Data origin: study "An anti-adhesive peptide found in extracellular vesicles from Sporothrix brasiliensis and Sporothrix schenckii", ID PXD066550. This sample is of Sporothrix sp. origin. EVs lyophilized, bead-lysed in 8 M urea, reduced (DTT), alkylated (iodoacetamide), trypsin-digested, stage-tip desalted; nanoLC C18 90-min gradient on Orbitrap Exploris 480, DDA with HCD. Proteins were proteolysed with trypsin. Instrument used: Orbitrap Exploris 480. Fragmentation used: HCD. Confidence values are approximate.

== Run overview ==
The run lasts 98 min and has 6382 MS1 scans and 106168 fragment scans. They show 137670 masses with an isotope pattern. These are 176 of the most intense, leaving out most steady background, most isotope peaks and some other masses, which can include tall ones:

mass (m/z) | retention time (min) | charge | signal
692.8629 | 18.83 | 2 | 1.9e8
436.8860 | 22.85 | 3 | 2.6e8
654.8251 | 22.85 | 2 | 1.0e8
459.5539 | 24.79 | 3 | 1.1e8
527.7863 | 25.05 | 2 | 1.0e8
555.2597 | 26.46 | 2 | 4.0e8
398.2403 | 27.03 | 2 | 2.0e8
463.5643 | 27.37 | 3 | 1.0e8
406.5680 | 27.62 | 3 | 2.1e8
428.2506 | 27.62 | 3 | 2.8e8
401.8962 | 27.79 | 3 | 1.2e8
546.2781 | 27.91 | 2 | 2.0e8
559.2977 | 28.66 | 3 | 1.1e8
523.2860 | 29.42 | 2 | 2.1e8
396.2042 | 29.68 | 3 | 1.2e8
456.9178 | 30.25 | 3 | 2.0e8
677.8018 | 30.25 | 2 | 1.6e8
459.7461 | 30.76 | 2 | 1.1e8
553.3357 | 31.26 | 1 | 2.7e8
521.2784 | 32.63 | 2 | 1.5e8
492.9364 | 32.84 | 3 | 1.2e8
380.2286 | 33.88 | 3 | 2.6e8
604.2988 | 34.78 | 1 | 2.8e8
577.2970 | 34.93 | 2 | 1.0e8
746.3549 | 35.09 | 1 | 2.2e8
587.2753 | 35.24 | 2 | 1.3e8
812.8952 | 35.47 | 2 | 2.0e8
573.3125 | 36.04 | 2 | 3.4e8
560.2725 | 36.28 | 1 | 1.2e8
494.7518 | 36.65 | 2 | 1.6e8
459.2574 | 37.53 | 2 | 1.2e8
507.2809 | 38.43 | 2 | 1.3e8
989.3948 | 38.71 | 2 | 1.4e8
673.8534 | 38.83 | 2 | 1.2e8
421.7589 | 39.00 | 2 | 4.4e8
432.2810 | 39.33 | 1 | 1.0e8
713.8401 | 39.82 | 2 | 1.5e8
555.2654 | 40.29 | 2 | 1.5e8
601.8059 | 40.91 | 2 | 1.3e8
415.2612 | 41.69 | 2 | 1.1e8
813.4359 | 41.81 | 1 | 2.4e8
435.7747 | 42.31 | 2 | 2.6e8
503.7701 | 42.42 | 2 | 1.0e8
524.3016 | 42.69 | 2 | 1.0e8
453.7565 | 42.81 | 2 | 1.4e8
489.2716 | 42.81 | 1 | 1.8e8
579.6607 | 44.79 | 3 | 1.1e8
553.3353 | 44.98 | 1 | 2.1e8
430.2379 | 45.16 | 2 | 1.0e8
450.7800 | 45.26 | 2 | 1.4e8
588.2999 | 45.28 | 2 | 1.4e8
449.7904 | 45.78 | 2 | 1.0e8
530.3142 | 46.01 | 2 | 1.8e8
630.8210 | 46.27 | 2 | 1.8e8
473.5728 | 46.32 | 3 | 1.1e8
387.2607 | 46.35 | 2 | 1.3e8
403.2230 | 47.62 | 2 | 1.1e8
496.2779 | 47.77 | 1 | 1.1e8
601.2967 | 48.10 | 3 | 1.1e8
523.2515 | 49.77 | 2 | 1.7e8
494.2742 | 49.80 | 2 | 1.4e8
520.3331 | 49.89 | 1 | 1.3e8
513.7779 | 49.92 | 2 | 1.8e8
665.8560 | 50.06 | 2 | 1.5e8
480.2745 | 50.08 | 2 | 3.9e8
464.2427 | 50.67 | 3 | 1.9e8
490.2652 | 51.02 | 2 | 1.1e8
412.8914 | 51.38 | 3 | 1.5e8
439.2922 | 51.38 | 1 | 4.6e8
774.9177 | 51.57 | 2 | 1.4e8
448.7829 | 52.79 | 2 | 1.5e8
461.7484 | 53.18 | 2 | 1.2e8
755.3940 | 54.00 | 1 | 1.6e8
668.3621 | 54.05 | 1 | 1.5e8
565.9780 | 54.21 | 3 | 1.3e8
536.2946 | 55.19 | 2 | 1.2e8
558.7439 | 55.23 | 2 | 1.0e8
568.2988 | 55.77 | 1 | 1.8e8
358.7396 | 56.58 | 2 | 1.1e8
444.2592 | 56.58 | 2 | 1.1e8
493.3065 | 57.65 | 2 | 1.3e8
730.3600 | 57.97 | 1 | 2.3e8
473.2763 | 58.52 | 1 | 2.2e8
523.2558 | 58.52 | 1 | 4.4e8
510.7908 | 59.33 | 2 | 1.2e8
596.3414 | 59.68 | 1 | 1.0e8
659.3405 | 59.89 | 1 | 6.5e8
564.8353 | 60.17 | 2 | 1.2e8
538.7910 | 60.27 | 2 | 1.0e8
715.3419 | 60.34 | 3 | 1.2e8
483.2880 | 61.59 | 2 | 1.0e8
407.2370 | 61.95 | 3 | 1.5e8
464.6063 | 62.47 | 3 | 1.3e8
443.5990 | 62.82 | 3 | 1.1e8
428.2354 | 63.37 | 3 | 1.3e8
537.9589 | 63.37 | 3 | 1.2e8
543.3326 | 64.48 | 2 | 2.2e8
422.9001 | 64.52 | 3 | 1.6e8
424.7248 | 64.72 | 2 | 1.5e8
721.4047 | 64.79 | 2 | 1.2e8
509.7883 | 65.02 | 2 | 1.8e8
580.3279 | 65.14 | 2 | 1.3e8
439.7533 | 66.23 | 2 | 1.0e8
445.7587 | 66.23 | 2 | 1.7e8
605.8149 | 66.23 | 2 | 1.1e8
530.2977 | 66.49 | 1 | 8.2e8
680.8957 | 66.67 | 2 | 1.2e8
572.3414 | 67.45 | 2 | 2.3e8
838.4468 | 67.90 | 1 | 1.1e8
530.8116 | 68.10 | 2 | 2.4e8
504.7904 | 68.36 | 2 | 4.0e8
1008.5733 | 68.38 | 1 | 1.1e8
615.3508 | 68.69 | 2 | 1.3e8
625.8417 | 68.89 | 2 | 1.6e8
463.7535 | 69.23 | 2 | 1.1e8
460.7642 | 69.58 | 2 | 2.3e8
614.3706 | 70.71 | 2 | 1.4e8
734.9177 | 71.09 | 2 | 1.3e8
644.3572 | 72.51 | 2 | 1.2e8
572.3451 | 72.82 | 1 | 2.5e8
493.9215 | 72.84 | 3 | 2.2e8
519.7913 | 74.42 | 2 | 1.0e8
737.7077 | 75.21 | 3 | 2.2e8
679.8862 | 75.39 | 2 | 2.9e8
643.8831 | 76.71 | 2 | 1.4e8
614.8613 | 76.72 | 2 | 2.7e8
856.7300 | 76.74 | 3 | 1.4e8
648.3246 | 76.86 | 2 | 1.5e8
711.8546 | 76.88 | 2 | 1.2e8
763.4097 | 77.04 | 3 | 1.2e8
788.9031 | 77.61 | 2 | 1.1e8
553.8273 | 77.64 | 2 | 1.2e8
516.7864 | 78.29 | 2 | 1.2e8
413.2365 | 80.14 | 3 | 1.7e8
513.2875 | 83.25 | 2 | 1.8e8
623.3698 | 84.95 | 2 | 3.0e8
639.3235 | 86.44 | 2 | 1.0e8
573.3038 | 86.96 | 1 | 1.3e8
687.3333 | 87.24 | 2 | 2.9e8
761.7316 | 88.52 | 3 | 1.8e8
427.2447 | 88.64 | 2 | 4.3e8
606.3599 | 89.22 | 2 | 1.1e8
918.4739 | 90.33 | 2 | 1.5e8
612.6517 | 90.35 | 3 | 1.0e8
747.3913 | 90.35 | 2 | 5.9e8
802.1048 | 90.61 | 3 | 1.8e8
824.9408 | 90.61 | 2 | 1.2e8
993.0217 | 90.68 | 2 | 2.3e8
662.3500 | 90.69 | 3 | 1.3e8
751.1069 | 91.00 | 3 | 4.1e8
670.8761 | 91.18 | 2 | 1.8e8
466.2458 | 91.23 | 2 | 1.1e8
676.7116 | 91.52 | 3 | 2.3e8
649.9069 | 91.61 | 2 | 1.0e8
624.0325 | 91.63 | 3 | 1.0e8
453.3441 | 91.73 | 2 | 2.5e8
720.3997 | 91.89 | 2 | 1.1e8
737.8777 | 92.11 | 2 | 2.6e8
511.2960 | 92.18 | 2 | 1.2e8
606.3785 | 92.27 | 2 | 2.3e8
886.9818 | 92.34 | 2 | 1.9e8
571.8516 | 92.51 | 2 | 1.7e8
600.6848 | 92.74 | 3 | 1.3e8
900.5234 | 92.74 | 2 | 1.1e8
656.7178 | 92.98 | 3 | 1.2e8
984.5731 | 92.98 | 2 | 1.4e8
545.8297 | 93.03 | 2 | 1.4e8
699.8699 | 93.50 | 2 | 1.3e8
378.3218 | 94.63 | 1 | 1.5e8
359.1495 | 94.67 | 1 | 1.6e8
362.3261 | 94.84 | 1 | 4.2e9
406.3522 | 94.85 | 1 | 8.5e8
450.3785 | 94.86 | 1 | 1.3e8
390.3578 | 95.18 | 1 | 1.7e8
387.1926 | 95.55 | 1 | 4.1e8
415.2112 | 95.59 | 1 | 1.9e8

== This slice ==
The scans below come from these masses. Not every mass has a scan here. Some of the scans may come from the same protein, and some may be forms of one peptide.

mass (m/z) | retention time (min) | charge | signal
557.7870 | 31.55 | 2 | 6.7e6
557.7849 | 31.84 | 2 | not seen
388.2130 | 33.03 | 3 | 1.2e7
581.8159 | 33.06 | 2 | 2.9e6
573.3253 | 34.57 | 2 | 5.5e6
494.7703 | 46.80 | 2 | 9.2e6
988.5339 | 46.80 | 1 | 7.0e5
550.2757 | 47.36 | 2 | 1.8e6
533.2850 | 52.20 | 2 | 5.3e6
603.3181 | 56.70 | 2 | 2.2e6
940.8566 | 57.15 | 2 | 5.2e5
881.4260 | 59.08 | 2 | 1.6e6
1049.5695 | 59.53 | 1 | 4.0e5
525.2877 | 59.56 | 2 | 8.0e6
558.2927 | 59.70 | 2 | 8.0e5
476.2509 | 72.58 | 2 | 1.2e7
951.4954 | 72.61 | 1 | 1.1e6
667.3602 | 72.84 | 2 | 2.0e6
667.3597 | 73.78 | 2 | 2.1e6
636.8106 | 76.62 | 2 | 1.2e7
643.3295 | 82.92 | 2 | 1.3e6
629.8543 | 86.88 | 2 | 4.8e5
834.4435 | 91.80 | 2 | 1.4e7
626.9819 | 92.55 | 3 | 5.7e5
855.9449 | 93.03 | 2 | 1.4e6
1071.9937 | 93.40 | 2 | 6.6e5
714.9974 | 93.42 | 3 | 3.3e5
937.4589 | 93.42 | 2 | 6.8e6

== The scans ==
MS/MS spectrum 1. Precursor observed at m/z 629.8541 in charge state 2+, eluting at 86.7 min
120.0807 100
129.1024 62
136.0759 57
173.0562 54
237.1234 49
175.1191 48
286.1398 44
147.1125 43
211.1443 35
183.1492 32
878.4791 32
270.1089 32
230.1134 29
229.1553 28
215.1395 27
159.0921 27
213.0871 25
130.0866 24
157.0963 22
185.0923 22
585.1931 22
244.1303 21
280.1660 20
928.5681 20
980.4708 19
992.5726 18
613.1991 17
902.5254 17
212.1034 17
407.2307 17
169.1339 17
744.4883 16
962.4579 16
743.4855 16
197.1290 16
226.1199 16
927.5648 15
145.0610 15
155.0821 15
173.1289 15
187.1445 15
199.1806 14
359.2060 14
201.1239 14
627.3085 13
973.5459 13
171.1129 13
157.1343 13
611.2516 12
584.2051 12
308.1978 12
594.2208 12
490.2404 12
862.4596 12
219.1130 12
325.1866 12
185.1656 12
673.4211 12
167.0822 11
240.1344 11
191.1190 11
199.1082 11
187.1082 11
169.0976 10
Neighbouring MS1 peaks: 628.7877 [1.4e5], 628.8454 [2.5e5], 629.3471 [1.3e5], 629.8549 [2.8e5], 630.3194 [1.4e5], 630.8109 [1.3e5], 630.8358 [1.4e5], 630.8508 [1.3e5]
Fragment assignments: 129.1024 y1-18; 130.0866 y1-17; 145.0610 a1; 147.1125 y1; 173.0562 b1; 229.1553 y2-17; 286.1398 b2; 673.4211 y6; 902.5254 y8
Top hit: (+43.01)-ELATQIQSVVK (fairly confident, 90%)
From: RNA helicase (FAL1, A0ABP0CZG5, Sporothrix eucalyptigena)

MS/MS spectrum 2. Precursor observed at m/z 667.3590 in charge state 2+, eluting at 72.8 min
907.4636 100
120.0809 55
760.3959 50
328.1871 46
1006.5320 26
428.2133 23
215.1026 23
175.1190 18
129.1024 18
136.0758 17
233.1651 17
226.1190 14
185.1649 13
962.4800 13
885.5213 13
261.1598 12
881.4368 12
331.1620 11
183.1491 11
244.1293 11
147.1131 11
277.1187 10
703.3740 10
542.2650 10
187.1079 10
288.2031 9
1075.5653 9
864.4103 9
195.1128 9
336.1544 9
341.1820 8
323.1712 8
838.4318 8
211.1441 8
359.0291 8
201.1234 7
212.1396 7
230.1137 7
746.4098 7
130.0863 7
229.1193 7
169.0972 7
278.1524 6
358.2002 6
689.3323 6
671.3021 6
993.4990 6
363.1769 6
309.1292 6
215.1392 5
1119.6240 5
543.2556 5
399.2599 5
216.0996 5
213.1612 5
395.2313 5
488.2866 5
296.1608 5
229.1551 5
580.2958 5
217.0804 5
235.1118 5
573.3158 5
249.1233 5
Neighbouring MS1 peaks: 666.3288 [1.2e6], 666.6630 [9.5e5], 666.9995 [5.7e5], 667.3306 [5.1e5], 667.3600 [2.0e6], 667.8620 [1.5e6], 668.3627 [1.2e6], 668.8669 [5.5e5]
Fragment assignments: 120.0809 imm(F); 175.1190 y1; 185.1649 int LV-28; 187.1079 a2; 201.1234 int DL-28; 213.1612 int LV; 215.1026 b2; 216.0996 int SQ; 229.1193 int DL; 288.2031 y2; 328.1871 b3; 488.2866 y4; 703.3740 y6; 760.3959 y7; 907.4636 y8; 1006.5320 y9; 1119.6240 y10
Top hit: VDLVFGSQAELR (confident, 99%)
From: Catalase-peroxidase (katG, A0ABP0BE29, Sporothrix eucalyptigena)

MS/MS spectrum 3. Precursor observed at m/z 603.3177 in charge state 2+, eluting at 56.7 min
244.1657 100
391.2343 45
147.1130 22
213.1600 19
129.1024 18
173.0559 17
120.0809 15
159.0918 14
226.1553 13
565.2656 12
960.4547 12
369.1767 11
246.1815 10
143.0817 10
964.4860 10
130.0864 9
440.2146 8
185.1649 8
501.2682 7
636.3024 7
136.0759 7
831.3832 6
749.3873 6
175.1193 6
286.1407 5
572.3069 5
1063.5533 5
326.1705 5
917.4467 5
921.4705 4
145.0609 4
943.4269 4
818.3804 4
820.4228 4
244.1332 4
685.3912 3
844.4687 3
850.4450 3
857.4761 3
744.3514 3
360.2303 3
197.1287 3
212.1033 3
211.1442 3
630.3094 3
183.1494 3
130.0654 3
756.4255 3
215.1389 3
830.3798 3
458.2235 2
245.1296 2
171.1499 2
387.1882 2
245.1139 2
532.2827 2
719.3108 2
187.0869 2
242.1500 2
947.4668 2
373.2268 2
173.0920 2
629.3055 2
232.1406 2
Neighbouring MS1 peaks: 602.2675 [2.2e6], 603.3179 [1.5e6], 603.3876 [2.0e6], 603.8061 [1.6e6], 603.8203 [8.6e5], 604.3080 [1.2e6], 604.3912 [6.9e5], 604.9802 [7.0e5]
Fragment assignments: 120.0809 imm(F); 129.1024 y1-18; 130.0864 y1-17; 143.0817 b1; 147.1130 y1; 242.1500 b2; 246.1815 y2; 532.2827 y9^2; 850.4450 y7; 943.4269 b8-17; 947.4668 y8-17; 960.4547 b8; 964.4860 y8; 1063.5533 y9
Top hit: (+43.01)-VVNADRFDVK (fairly confident, 90%)
From: Catalase-peroxidase (katG, A0ABP0BE29, Sporothrix eucalyptigena)

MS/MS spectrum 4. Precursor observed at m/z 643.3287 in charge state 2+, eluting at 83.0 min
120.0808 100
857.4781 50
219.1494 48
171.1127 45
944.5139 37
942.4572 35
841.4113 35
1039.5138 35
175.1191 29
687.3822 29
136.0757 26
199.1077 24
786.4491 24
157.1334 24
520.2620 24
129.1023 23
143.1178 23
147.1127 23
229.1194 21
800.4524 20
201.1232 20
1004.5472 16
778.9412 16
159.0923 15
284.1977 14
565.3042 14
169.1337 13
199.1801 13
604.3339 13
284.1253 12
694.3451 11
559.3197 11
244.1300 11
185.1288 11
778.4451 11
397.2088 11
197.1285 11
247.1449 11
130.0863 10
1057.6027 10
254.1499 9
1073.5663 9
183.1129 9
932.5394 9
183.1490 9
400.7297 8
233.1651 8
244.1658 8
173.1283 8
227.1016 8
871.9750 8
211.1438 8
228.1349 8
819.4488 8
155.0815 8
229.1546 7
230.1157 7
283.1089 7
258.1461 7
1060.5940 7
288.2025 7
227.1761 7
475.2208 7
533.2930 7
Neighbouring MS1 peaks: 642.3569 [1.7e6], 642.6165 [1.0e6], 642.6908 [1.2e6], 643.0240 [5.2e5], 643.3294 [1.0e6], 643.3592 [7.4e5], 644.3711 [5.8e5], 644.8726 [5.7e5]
Fragment assignments: 120.0808 imm(F); 129.1023 y1-18; 130.0863 y1-17; 147.1127 y1; 219.1494 a2; 247.1449 b2; 475.2208 int PTFE; 520.2620 y9^2; 565.3042 y5; 694.3451 y6; 841.4113 y7; 942.4572 y8; 1039.5138 y9
Top hit: VFPTFESMSLK (confident, 99%)
From: RNA helicase (FAL1, A0ABP0CZG5, Sporothrix eucalyptigena)

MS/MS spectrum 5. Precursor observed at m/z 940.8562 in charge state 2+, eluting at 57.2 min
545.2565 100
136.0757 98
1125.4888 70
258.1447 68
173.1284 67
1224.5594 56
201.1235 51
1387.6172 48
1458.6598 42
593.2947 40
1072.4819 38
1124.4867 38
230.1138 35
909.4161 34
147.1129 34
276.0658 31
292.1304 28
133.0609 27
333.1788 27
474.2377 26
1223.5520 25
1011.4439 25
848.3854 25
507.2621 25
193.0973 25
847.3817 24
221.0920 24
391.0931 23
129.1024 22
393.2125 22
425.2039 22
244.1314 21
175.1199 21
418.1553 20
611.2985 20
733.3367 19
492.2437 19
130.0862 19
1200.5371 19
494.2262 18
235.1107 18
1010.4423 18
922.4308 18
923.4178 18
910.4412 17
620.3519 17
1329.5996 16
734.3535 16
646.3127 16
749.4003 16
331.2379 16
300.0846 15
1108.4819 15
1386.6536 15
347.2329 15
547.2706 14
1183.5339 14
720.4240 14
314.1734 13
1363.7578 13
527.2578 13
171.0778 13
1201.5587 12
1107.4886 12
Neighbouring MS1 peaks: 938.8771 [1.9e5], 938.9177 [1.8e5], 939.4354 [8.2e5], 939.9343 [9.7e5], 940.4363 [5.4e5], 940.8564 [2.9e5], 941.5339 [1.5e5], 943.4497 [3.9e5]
Fragment assignments: 129.1024 y1-18; 130.0862 y1-17; 136.0757 imm(Y); 147.1129 y1; 276.0658 b2; 347.2329 y3; 391.0931 b3; 474.2377 int LC(+57.02)SI; 507.2621 y4; 620.3519 y5; 749.4003 y6; 909.4161 y7; 1072.4819 y8; 1183.5339 y9-17; 1200.5371 y9; 1329.5996 y10
Top hit: DC(+57.02)DC(+57.02)EQYC(+57.02)ELC(+57.02)SIK picked at isotope +1 (confident, 99%)
From: RNA polymerase II subunit 3 (rpb3, A0ABP0BDK9, Sporothrix eucalyptigena)

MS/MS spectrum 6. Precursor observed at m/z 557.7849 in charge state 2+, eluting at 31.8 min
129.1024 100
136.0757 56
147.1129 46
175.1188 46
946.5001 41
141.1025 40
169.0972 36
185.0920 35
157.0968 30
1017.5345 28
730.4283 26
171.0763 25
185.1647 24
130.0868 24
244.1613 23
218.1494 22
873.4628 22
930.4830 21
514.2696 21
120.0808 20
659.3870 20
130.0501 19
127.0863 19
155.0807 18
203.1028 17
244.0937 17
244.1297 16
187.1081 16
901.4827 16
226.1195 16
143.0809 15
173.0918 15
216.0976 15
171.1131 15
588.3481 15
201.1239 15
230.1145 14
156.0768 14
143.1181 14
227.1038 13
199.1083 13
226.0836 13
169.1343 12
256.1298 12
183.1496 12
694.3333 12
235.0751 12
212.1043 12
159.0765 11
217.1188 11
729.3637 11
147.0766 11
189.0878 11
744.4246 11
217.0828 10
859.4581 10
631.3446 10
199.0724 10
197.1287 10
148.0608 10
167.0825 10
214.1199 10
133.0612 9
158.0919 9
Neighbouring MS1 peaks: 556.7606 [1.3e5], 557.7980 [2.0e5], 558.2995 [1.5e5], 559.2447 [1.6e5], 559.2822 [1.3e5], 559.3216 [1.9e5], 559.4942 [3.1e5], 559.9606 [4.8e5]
Fragment assignments: 129.1024 y1-18; 130.0868 y1-17; 147.1129 y1; 157.0968 a2; 167.0825 b2-18; 185.0920 b2; 201.1239 y2-17; 212.1043 int PGG; 214.1199 a3; 218.1494 y2; 514.2696 y10^2; 873.4628 y8; 930.4830 y9
Top hit: SPGGANQWVAK (confident, 99%)
From: Catalase-peroxidase (katG, A0ABP0BE29, Sporothrix eucalyptigena)

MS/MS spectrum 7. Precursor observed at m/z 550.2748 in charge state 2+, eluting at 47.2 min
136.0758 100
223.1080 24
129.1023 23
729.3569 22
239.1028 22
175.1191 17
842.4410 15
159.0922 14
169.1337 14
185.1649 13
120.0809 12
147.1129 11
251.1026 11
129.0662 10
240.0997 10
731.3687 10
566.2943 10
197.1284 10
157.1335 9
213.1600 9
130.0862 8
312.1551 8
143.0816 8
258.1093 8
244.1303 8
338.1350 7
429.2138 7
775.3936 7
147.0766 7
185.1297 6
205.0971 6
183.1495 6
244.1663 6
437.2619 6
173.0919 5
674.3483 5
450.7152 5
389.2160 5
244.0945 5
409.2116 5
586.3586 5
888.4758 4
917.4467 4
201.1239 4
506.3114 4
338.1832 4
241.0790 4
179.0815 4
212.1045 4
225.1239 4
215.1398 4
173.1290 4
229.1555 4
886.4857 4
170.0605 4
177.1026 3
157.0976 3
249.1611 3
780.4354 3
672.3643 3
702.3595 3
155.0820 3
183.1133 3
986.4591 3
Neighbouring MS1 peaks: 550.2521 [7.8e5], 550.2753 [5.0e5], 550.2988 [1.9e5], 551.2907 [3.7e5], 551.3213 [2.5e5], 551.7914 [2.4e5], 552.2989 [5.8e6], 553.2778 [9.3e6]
Fragment assignments: 136.0758 imm(Y); 175.1191 y1; 240.0997 b2-18; 241.0790 b2-17; 258.1093 b2; 338.1832 y2; 566.2943 y4; 729.3569 y5; 842.4410 y6
Top hit: EQIYEVYR (fairly confident, 85%)
From: RNA helicase (FAL1, A0ABP0CZG5, Sporothrix eucalyptigena)

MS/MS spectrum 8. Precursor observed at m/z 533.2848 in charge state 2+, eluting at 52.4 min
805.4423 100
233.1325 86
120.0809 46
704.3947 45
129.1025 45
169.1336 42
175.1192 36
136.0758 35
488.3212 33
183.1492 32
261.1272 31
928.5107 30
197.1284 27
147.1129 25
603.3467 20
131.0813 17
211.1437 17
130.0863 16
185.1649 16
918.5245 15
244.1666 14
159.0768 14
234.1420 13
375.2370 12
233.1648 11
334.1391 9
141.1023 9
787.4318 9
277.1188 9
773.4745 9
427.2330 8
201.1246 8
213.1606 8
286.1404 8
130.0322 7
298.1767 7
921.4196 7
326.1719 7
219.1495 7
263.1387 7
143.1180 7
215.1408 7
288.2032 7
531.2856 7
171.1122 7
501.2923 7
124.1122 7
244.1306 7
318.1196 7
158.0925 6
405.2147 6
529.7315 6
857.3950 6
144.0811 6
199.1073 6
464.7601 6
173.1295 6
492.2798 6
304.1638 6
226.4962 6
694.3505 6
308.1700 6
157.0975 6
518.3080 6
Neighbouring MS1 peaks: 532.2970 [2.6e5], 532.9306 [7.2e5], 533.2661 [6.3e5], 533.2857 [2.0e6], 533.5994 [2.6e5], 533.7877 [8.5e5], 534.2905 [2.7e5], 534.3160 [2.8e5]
Fragment assignments: 158.0925 y1-17; 175.1192 y1; 197.1284 b2-64; 233.1325 a2; 261.1272 b2; 288.2032 y2; 298.1767 b3-64; 375.2370 y3; 488.3212 y4; 603.3467 y5; 704.3947 y6; 787.4318 y7-18; 805.4423 y7; 918.5245 y8
Top hit: M(+15.99)LTTDLSLR (confident, 99%)
From: Catalase-peroxidase (katG, A0ABP0BE29, Sporothrix eucalyptigena)

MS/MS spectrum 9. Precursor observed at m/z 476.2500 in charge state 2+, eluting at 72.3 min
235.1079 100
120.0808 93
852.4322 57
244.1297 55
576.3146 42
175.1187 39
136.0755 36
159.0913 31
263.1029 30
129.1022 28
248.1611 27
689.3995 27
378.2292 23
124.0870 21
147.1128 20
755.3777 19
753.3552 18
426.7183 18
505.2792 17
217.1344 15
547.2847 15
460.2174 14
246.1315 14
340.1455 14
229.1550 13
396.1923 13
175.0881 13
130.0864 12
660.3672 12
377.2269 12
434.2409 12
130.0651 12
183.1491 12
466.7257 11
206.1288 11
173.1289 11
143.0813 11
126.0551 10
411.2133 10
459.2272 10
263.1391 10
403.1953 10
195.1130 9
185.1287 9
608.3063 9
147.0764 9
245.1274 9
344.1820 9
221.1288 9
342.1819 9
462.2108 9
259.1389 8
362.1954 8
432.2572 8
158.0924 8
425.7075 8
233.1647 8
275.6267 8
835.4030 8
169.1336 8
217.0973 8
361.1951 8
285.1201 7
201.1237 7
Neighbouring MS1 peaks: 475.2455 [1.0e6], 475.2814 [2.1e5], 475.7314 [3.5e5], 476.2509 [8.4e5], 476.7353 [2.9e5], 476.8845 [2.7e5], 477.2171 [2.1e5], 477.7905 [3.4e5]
Fragment assignments: 120.0808 imm(F); 129.1022 y1-18; 130.0864 y1-17; 147.1128 y1; 159.0913 imm(W); 235.1079 a2; 248.1611 y2; 263.1029 b2; 434.2409 y3; 505.2792 y4; 576.3146 y5; 689.3995 y6
Top hit: DFIAAWTK (confident, 99%)
From: Catalase-peroxidase (katG, A0ABP0BE29, Sporothrix eucalyptigena)

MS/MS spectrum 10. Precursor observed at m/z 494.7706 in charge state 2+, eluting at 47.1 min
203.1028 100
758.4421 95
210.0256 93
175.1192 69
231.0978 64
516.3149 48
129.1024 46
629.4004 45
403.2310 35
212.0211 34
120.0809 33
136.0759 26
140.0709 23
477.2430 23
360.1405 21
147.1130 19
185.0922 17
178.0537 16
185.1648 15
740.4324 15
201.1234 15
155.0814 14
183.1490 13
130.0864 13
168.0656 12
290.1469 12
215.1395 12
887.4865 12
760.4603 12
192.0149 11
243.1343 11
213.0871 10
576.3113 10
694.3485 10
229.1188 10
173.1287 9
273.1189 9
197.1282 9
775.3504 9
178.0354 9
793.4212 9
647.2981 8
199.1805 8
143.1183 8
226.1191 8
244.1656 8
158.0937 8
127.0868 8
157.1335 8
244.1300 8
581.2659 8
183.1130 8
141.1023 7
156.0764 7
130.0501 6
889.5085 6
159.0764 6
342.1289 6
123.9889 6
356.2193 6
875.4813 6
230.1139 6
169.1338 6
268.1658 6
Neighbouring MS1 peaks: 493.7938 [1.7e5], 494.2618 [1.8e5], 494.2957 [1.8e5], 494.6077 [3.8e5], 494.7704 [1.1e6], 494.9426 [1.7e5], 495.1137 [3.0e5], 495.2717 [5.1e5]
Fragment assignments: 158.0937 y1-17; 175.1192 y1; 201.1234 int ID-28; 203.1028 a2; 213.0871 b2-18; 215.1395 int EL-28; 229.1188 int ID; 231.0978 b2; 243.1343 int EL; 273.1189 y2-17; 290.1469 y2; 342.1289 b3-18; 356.2193 int ELL; 360.1405 b3; 403.2310 y3; 516.3149 y4; 629.4004 y5; 740.4324 y6-18; 758.4421 y6; 887.4865 y7
Top hit: TEELLIDR (confident, 99%)
From: Catalase-peroxidase (katG, A0ABP0BE29, Sporothrix eucalyptigena)

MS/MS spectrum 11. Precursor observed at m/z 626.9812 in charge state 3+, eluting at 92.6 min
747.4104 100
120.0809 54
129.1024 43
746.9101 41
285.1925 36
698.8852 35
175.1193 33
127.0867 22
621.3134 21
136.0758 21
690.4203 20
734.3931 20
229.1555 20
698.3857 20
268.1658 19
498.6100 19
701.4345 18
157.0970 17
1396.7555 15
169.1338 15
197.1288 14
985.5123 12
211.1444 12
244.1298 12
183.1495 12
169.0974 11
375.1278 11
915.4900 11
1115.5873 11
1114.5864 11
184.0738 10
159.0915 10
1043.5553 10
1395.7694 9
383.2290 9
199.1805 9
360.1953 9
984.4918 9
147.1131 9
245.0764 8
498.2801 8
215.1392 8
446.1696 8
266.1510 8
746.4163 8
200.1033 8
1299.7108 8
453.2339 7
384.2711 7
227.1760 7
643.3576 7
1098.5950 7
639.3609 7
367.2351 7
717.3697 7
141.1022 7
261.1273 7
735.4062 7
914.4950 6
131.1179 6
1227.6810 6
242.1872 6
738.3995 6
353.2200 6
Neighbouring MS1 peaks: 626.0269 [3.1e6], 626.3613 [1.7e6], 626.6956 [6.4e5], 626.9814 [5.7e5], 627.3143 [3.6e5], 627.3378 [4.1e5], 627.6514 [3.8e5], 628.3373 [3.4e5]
Fragment assignments: 120.0809 imm(F); 175.1193 y1; 197.1288 b2-64; 261.1273 b2; 360.1953 b3; 621.3134 y5; 717.3697 y6-17; 734.3931 y6
Top hit: M(+15.99)LVLDEADELLNQGFR (fairly confident, 90%)
From: RNA helicase (FAL1, A0ABP0CZG5, Sporothrix eucalyptigena)

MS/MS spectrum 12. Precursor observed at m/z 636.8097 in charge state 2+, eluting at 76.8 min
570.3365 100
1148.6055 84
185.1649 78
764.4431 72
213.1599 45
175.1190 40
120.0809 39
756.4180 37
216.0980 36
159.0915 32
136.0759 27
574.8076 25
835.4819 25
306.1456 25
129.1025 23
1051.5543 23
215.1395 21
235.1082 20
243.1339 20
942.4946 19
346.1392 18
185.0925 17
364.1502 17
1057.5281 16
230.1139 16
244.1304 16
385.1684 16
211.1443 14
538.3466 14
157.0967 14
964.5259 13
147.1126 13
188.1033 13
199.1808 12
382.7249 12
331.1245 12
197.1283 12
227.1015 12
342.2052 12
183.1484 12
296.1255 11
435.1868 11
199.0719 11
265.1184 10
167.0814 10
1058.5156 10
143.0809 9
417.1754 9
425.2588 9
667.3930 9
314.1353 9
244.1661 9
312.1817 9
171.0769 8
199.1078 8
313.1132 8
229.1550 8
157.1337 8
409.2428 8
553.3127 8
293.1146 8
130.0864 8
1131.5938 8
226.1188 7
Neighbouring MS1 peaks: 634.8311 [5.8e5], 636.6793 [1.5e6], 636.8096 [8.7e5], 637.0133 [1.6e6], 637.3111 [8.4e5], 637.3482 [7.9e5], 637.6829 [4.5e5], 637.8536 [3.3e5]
Fragment assignments: 159.0915 imm(W); 175.1190 y1; 188.1033 a2; 199.0719 b2-17; 216.0980 b2; 313.1132 b3-18; 331.1245 b3; 553.3127 y5-17; 570.3365 y5; 756.4180 y6; 942.4946 y7; 1057.5281 y8
Top hit: NTDWWPGQLR (confident, 99%)
From: Catalase-peroxidase (katG, A0ABP0BE29, Sporothrix eucalyptigena)

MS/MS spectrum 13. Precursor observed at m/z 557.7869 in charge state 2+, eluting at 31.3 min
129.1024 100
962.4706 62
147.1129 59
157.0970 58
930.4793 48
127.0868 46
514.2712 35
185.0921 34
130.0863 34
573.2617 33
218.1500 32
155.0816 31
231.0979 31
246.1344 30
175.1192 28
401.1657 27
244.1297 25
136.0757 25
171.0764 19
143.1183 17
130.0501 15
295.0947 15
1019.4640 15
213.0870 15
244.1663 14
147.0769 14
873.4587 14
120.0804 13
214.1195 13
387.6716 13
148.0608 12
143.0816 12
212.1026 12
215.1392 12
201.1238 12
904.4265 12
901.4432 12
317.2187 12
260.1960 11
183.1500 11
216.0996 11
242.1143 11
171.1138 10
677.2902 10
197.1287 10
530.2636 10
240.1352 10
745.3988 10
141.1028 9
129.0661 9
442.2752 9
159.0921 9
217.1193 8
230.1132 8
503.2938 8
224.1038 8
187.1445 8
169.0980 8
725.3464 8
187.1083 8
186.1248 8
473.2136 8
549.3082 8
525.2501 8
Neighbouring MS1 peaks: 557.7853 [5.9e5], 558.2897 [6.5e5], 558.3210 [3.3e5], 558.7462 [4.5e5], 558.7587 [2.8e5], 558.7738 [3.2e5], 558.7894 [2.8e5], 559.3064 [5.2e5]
Same precursor as scan 6. The peaks in common include scan 6's b2, y1, y2, y8, y9 and y10^2.
Fragment assignments: 129.1024 y1-18; 130.0863 y1-17; 147.1129 y1; 157.0970 a2; 159.0921 imm(W); 185.0921 b2; 201.1238 y2-17; 212.1026 int PGG; 214.1195 a3; 218.1500 y2; 224.1038 b3-18; 242.1143 b3; 317.2187 y3; 503.2938 y4; 514.2712 y10^2; 745.3988 y6; 873.4587 y8; 930.4793 y9
Top hit: SPGGANQWVAK (confident, 99%)
From: Catalase-peroxidase (katG, A0ABP0BE29, Sporothrix eucalyptigena)

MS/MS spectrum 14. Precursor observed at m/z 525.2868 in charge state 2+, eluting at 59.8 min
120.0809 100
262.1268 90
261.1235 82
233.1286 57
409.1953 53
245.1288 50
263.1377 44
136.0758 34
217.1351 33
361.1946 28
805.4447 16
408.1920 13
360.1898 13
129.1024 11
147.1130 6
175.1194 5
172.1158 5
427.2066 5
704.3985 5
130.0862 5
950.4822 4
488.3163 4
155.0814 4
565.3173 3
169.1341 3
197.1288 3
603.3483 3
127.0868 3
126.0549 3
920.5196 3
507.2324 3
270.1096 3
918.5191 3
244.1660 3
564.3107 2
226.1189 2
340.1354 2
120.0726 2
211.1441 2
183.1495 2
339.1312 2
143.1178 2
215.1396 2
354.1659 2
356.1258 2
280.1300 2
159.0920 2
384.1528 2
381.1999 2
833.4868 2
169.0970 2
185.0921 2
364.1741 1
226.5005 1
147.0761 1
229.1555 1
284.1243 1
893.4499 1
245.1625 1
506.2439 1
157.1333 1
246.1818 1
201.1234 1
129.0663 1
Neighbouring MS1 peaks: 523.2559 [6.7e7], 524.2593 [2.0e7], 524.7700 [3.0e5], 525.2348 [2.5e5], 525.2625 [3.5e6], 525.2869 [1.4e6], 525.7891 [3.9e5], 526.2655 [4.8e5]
Against scan 8, this peptide measures about 16.00 Da lighter. Recurring here: that scan's y1, y4, y5, y6, y7 and y8. Moved by the same mass: that scan's b2 to 245.1288.
Fragment assignments: 175.1194 y1; 217.1351 a2; 245.1288 b2; 488.3163 y4; 603.3483 y5; 704.3985 y6; 805.4447 y7; 918.5191 y8
Top hit: MLTTDLSLR (confident, 99%)
From: Catalase-peroxidase (katG, A0ABP0BE29, Sporothrix eucalyptigena)

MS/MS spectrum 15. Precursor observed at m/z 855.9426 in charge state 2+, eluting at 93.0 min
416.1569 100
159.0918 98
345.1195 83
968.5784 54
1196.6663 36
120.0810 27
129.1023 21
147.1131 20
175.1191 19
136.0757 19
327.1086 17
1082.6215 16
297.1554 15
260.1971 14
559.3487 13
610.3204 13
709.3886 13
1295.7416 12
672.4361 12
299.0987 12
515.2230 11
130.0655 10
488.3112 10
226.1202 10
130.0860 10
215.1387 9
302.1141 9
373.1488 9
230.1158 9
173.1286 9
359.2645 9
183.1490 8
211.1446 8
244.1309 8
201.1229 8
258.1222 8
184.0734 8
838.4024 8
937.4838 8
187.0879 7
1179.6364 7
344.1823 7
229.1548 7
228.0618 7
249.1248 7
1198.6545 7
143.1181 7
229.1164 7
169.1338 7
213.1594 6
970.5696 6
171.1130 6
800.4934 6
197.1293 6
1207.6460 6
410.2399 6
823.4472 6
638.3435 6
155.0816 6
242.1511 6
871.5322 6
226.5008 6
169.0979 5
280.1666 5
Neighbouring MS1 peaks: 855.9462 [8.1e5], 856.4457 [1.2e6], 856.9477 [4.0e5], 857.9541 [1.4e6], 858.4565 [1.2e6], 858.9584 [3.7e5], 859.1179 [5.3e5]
Fragment assignments: 129.1023 y1-18; 130.0860 y1-17; 143.1181 int AV-28; 147.1131 y1; 159.0918 imm(W); 169.0979 int PA; 171.1130 int AV; 201.1229 int EV-28; 213.1594 int VL; 229.1164 int EV; 242.1511 int QL; 258.1222 int WA; 260.1971 y2; 297.1554 int PAQ; 327.1086 b2-18; 345.1195 b2; 359.2645 y3; 410.2399 int PAQL; 416.1569 b3; 488.3112 y4; 515.2230 b4; 559.3487 y5; 610.3204 int PAQLAE; 672.4361 y6; 800.4934 y7; 871.5322 y8; 968.5784 y9; 1082.6215 y10; 1179.6364 y11-17; 1196.6663 y11; 1295.7416 y12
Top hit: (+43.01)-DWAVNNPAQLAEVLK (fairly confident, 85%)
From: Catalase-peroxidase (katG, A0ABP0BE29, Sporothrix eucalyptigena)

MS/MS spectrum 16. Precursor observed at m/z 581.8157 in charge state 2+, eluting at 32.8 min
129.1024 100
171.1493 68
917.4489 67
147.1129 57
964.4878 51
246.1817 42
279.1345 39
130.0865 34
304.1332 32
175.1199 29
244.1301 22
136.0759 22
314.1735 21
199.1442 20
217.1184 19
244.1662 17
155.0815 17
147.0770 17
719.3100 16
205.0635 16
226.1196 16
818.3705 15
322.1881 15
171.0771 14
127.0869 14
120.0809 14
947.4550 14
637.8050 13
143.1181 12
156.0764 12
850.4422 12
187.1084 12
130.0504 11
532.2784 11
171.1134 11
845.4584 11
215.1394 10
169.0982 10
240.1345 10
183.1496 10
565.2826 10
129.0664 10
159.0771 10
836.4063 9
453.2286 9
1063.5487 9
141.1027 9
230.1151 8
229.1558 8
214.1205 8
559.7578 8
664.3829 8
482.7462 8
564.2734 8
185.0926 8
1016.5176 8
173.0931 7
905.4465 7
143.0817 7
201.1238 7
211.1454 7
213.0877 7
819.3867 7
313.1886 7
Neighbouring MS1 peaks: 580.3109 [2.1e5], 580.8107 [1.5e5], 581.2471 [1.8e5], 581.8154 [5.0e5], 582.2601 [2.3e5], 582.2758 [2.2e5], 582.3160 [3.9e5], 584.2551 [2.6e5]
Compared with scan 3, the neutral mass is about 43.00 Da lighter. The peaks in common include that scan's y1, y2, y7, y8, y9 and y9^2. Moved by the same mass: scan 3's b2 to 199.1442, b8 to 917.4489.
Fragment assignments: 120.0809 imm(F); 129.1024 y1-18; 130.0865 y1-17; 147.1129 y1; 171.1493 a2; 199.1442 b2; 229.1558 y2-17; 246.1817 y2; 313.1886 b3; 482.7462 y8^2; 532.2784 y9^2; 664.3829 y5; 850.4422 y7; 917.4489 b8; 947.4550 y8-17; 964.4878 y8; 1016.5176 b9; 1063.5487 y9
Top hit: VVNADRFDVK (confident, 99%)
From: Catalase-peroxidase (katG, A0ABP0BE29, Sporothrix eucalyptigena)

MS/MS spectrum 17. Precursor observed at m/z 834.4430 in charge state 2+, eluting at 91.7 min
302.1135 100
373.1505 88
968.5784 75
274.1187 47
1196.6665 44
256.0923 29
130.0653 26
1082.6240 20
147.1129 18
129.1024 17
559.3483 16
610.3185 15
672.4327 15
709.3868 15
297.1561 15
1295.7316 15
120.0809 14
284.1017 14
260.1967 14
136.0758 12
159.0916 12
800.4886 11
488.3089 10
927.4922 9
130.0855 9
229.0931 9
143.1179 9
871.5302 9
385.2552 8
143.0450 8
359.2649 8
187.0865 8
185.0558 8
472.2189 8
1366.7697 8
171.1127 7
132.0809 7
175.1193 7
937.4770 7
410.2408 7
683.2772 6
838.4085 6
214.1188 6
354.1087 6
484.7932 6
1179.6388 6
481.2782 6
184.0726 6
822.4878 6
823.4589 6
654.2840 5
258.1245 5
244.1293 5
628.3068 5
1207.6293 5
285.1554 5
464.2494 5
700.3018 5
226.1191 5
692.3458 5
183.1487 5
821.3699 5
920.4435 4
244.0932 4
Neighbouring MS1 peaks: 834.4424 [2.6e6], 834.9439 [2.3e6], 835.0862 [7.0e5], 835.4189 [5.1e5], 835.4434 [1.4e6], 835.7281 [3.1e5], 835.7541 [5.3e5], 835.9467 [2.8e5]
Compared with scan 15, this peptide measures about 43.00 Da lighter. Recurring here: scan 15's y5, y6, y7, y8, y9, y10, y11 and y12. Shifted by that mass: scan 15's b2 to 302.1135, b3 to 373.1505, b4 to 472.2189.
Fragment assignments: 129.1024 y1-18; 130.0855 y1-17; 143.1179 int AV-28; 147.1129 y1; 159.0916 imm(W); 171.1127 int AV; 214.1188 int VN; 229.0931 int NN; 258.1245 int WA; 260.1967 y2; 274.1187 a2; 284.1017 b2-18; 285.1554 int AVN; 297.1561 int PAQ; 302.1135 b2; 359.2649 y3; 373.1505 b3; 410.2408 int PAQL; 472.2189 b4; 481.2782 int PAQLA; 484.7932 y9^2; 488.3089 y4; 559.3483 y5; 610.3185 int PAQLAE; 672.4327 y6; 683.2772 b6-17; 700.3018 b6; 800.4886 y7; 871.5302 y8; 968.5784 y9; 1082.6240 y10; 1179.6388 y11-17; 1196.6665 y11; 1295.7316 y12; 1366.7697 y13
Top hit: DWAVNNPAQLAEVLK (confident, 99%)
From: Catalase-peroxidase (katG, A0ABP0BE29, Sporothrix eucalyptigena)

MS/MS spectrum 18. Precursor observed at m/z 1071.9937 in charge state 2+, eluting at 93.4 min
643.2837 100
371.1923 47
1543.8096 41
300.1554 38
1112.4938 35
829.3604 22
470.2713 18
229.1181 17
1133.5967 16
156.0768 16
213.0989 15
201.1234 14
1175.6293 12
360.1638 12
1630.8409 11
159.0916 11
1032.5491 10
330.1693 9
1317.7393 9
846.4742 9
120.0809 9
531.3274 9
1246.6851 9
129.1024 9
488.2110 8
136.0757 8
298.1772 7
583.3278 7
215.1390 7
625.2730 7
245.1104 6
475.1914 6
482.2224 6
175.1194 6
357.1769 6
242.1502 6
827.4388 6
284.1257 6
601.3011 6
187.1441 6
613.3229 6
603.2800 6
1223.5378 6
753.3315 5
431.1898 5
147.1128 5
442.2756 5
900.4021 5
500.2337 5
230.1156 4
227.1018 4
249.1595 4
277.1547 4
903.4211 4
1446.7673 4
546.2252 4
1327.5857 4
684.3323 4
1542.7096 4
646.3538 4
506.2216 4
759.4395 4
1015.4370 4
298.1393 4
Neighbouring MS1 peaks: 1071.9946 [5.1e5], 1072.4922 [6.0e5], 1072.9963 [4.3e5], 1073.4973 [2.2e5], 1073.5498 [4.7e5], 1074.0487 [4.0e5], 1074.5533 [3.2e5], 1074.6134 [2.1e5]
Fragment assignments: 120.0809 imm(F); 156.0768 y1; 159.0916 imm(W); 201.1234 a2; 213.0989 y2; 229.1181 b2; 242.1502 int AAV; 284.1257 int PAD; 300.1554 b3; 360.1638 y3; 371.1923 b4; 431.1898 int TNSQ; 475.1914 y4; 488.2110 int PADFG; 546.2252 y5; 601.3011 b6; 625.2730 y6-18; 643.2837 y6; 684.3323 b7-18; 753.3315 int PWWPAD; 829.3604 y7; 903.4211 b9; 1015.4370 y8; 1112.4938 y9; 1327.5857 y11
Top hit: DIAAVMTNSQPWWPADFGH (confident, 99%)
From: Catalase-peroxidase (katG, A0ABP0BE29, Sporothrix eucalyptigena)

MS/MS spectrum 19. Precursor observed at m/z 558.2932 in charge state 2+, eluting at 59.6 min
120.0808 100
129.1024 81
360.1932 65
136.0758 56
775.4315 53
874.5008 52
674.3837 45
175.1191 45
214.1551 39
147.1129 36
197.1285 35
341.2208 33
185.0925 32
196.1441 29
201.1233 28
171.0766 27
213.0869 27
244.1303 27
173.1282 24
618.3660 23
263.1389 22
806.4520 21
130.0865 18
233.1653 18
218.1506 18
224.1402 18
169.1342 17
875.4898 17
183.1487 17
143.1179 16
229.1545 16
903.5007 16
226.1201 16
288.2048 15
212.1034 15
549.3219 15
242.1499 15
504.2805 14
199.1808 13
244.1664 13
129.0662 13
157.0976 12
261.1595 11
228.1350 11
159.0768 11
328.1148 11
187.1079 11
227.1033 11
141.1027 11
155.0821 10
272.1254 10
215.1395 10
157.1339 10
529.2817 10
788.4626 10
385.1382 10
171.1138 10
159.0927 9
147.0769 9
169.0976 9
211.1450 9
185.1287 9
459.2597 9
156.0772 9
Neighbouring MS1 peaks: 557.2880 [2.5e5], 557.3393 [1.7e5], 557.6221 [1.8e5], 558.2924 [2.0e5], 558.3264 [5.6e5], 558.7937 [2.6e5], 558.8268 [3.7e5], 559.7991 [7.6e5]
Fragment assignments: 129.1024 y1-18; 130.0865 y1-17; 147.1129 y1; 185.0925 a2; 201.1233 y2-17; 213.0869 b2; 218.1506 y2; 328.1148 b3; 385.1382 b4; 618.3660 y6; 903.5007 y9
Top hit: DPDGLGVMIAK (confident, 99%)
From: RNA polymerase II subunit 3 (rpb3, A0ABP0BDK9, Sporothrix eucalyptigena)

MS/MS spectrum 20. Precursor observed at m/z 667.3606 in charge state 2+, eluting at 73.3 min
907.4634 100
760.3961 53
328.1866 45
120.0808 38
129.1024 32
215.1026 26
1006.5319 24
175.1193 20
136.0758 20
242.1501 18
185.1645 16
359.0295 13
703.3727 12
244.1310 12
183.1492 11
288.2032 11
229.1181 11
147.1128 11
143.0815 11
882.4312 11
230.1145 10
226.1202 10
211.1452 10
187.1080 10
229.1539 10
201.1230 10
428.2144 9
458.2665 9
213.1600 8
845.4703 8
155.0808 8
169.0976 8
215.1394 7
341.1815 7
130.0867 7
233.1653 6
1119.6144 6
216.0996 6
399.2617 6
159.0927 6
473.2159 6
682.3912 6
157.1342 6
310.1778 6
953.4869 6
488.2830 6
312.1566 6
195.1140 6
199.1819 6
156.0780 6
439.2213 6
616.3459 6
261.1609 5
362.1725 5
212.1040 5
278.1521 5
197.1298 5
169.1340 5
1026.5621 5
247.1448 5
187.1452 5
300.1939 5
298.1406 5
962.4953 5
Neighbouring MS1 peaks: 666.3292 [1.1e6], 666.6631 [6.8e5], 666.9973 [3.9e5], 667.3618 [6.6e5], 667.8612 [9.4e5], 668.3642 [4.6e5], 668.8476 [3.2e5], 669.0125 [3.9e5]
The same precursor as scan 2. Recurring here: that scan's y1, y2, y4, y6, y7, y8, y9 and y10.
Fragment assignments: 120.0808 imm(F); 175.1193 y1; 185.1645 int LV-28; 187.1080 a2; 201.1230 int DL-28; 213.1600 int LV; 215.1026 b2; 216.0996 int SQ; 229.1181 int DL; 247.1448 int VF; 288.2032 y2; 300.1939 a3; 310.1778 b3-18; 328.1866 b3; 488.2830 y4; 616.3459 y5; 703.3727 y6; 760.3961 y7; 907.4634 y8; 1006.5319 y9; 1119.6144 y10
Top hit: VDLVFGSQAELR (confident, 99%)
From: Catalase-peroxidase (katG, A0ABP0BE29, Sporothrix eucalyptigena)

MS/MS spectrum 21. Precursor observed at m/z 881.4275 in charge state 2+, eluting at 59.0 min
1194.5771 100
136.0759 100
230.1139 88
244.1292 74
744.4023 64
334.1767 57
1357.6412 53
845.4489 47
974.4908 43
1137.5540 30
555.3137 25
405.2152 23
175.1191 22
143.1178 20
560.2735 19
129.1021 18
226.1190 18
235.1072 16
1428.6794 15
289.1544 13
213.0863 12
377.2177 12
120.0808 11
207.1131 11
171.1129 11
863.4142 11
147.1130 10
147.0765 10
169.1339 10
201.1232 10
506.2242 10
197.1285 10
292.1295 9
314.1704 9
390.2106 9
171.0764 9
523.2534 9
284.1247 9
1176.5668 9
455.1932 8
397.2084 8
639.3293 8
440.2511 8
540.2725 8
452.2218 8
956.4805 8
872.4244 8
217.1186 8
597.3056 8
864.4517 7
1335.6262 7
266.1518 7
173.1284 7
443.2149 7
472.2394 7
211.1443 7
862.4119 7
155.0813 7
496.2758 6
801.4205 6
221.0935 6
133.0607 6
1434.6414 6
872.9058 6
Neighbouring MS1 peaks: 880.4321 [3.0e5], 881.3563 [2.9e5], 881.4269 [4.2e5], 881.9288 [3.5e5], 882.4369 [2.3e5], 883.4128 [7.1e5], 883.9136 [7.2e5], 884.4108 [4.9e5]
Fragment assignments: 136.0759 imm(Y); 143.1178 a2; 171.1129 b2; 175.1191 y1; 207.1131 int YA-28; 221.0935 int YG; 235.1072 int YA; 292.1295 int AYG; 334.1767 b3; 377.2177 a4; 390.2106 y3; 405.2152 b4; 455.1932 int YAYG; 560.2735 y10-18^2; 744.4023 y7; 845.4489 y8; 872.4244 prec-18^2; 872.9058 prec-17^2; 956.4805 y9-18; 974.4908 y9; 1137.5540 y10; 1176.5668 y11-18; 1194.5771 y11; 1357.6412 y12; 1428.6794 y13
Top hit: GIYAYGYETPSAVQSR (confident, 99%)
From: RNA helicase (FAL1, A0ABP0CZG5, Sporothrix eucalyptigena)

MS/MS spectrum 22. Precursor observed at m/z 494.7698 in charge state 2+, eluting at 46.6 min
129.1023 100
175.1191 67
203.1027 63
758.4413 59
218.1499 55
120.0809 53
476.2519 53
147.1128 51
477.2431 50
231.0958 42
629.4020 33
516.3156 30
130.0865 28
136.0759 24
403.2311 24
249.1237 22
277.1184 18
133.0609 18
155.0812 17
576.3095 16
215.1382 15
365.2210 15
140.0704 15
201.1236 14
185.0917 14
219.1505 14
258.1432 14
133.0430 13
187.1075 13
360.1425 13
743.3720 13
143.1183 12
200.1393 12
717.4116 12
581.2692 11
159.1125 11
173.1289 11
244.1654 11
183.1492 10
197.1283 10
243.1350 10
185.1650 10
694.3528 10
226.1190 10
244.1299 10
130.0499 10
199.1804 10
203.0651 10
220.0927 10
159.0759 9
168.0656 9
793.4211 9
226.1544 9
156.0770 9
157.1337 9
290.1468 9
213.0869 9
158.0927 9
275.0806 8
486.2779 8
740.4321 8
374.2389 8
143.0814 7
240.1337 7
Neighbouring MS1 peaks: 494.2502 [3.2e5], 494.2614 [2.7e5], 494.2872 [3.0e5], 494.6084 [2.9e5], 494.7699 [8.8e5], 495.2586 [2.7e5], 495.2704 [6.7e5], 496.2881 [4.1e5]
The same precursor as scan 10. Recurring here: that scan's b2, b3, y1, y2, y3, y4, y5 and y6.
Fragment assignments: 158.0927 y1-17; 175.1191 y1; 203.1027 a2; 213.0869 b2-18; 231.0958 b2; 290.1468 y2; 360.1425 b3; 403.2311 y3; 516.3156 y4; 629.4020 y5; 740.4321 y6-18; 758.4413 y6
Top hit: TEELLIDR (confident, 99%)
From: Catalase-peroxidase (katG, A0ABP0BE29, Sporothrix eucalyptigena)

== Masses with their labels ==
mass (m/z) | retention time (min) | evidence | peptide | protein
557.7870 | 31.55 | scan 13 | SPGGANQWVAK | katG
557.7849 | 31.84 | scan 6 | SPGGANQWVAK | katG
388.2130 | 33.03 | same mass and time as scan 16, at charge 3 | VVNADRFDVK | katG
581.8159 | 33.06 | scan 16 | VVNADRFDVK | katG
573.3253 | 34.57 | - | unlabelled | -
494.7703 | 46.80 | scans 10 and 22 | TEELLIDR | katG
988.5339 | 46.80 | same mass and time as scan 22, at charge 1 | TEELLIDR | katG
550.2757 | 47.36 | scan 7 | EQIYEVYR | FAL1
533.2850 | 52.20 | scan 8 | M(+15.99)LTTDLSLR | katG
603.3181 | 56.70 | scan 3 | (+43.01)-VVNADRFDVK | katG
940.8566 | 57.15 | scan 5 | DC(+57.02)DC(+57.02)EQYC(+57.02)ELC(+57.02)SIK picked at isotope +1 | rpb3
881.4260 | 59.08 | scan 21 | GIYAYGYETPSAVQSR | FAL1
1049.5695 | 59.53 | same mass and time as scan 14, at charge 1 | MLTTDLSLR | katG
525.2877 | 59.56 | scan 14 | MLTTDLSLR | katG
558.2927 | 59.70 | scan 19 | DPDGLGVMIAK | rpb3
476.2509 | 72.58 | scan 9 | DFIAAWTK | katG
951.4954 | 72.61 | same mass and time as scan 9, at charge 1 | DFIAAWTK | katG
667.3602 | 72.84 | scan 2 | VDLVFGSQAELR | katG
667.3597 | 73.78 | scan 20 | VDLVFGSQAELR | katG
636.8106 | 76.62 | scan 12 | NTDWWPGQLR | katG
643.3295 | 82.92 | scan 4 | VFPTFESMSLK | FAL1
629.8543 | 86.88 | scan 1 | (+43.01)-ELATQIQSVVK | FAL1
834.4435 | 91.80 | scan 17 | DWAVNNPAQLAEVLK | katG
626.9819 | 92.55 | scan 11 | M(+15.99)LVLDEADELLNQGFR | FAL1
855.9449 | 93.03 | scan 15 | (+43.01)-DWAVNNPAQLAEVLK | katG
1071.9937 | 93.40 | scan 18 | DIAAVMTNSQPWWPADFGH | katG
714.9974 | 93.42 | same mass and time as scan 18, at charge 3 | DIAAVMTNSQPWWPADFGH | katG
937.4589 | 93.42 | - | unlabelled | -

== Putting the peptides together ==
- Scans 1, 4, 7, 11 and 21: 5 peptides of RNA helicase (FAL1, A0ABP0CZG5, Sporothrix eucalyptigena). These scans cover residues 24-34, 40-55, 105-115 and 171-194 of its 400 residues.
- Scans 2, 3, 6, 8, 9, 10, 12, 13, 14, 15, 16, 17, 18, 20 and 22: 9 peptides of Catalase-peroxidase (katG, A0ABP0BE29, Sporothrix eucalyptigena). These scans cover residues 19-28, 63-81, 341-351, 371-379, 498-512, 594-601, 685-696 and 714-731 of its 768 residues.
- Scans 5 and 19: 2 peptides of RNA polymerase II subunit 3 (rpb3, A0ABP0BDK9, Sporothrix eucalyptigena). These scans cover residues 95-108 and 146-156 of its 350 residues.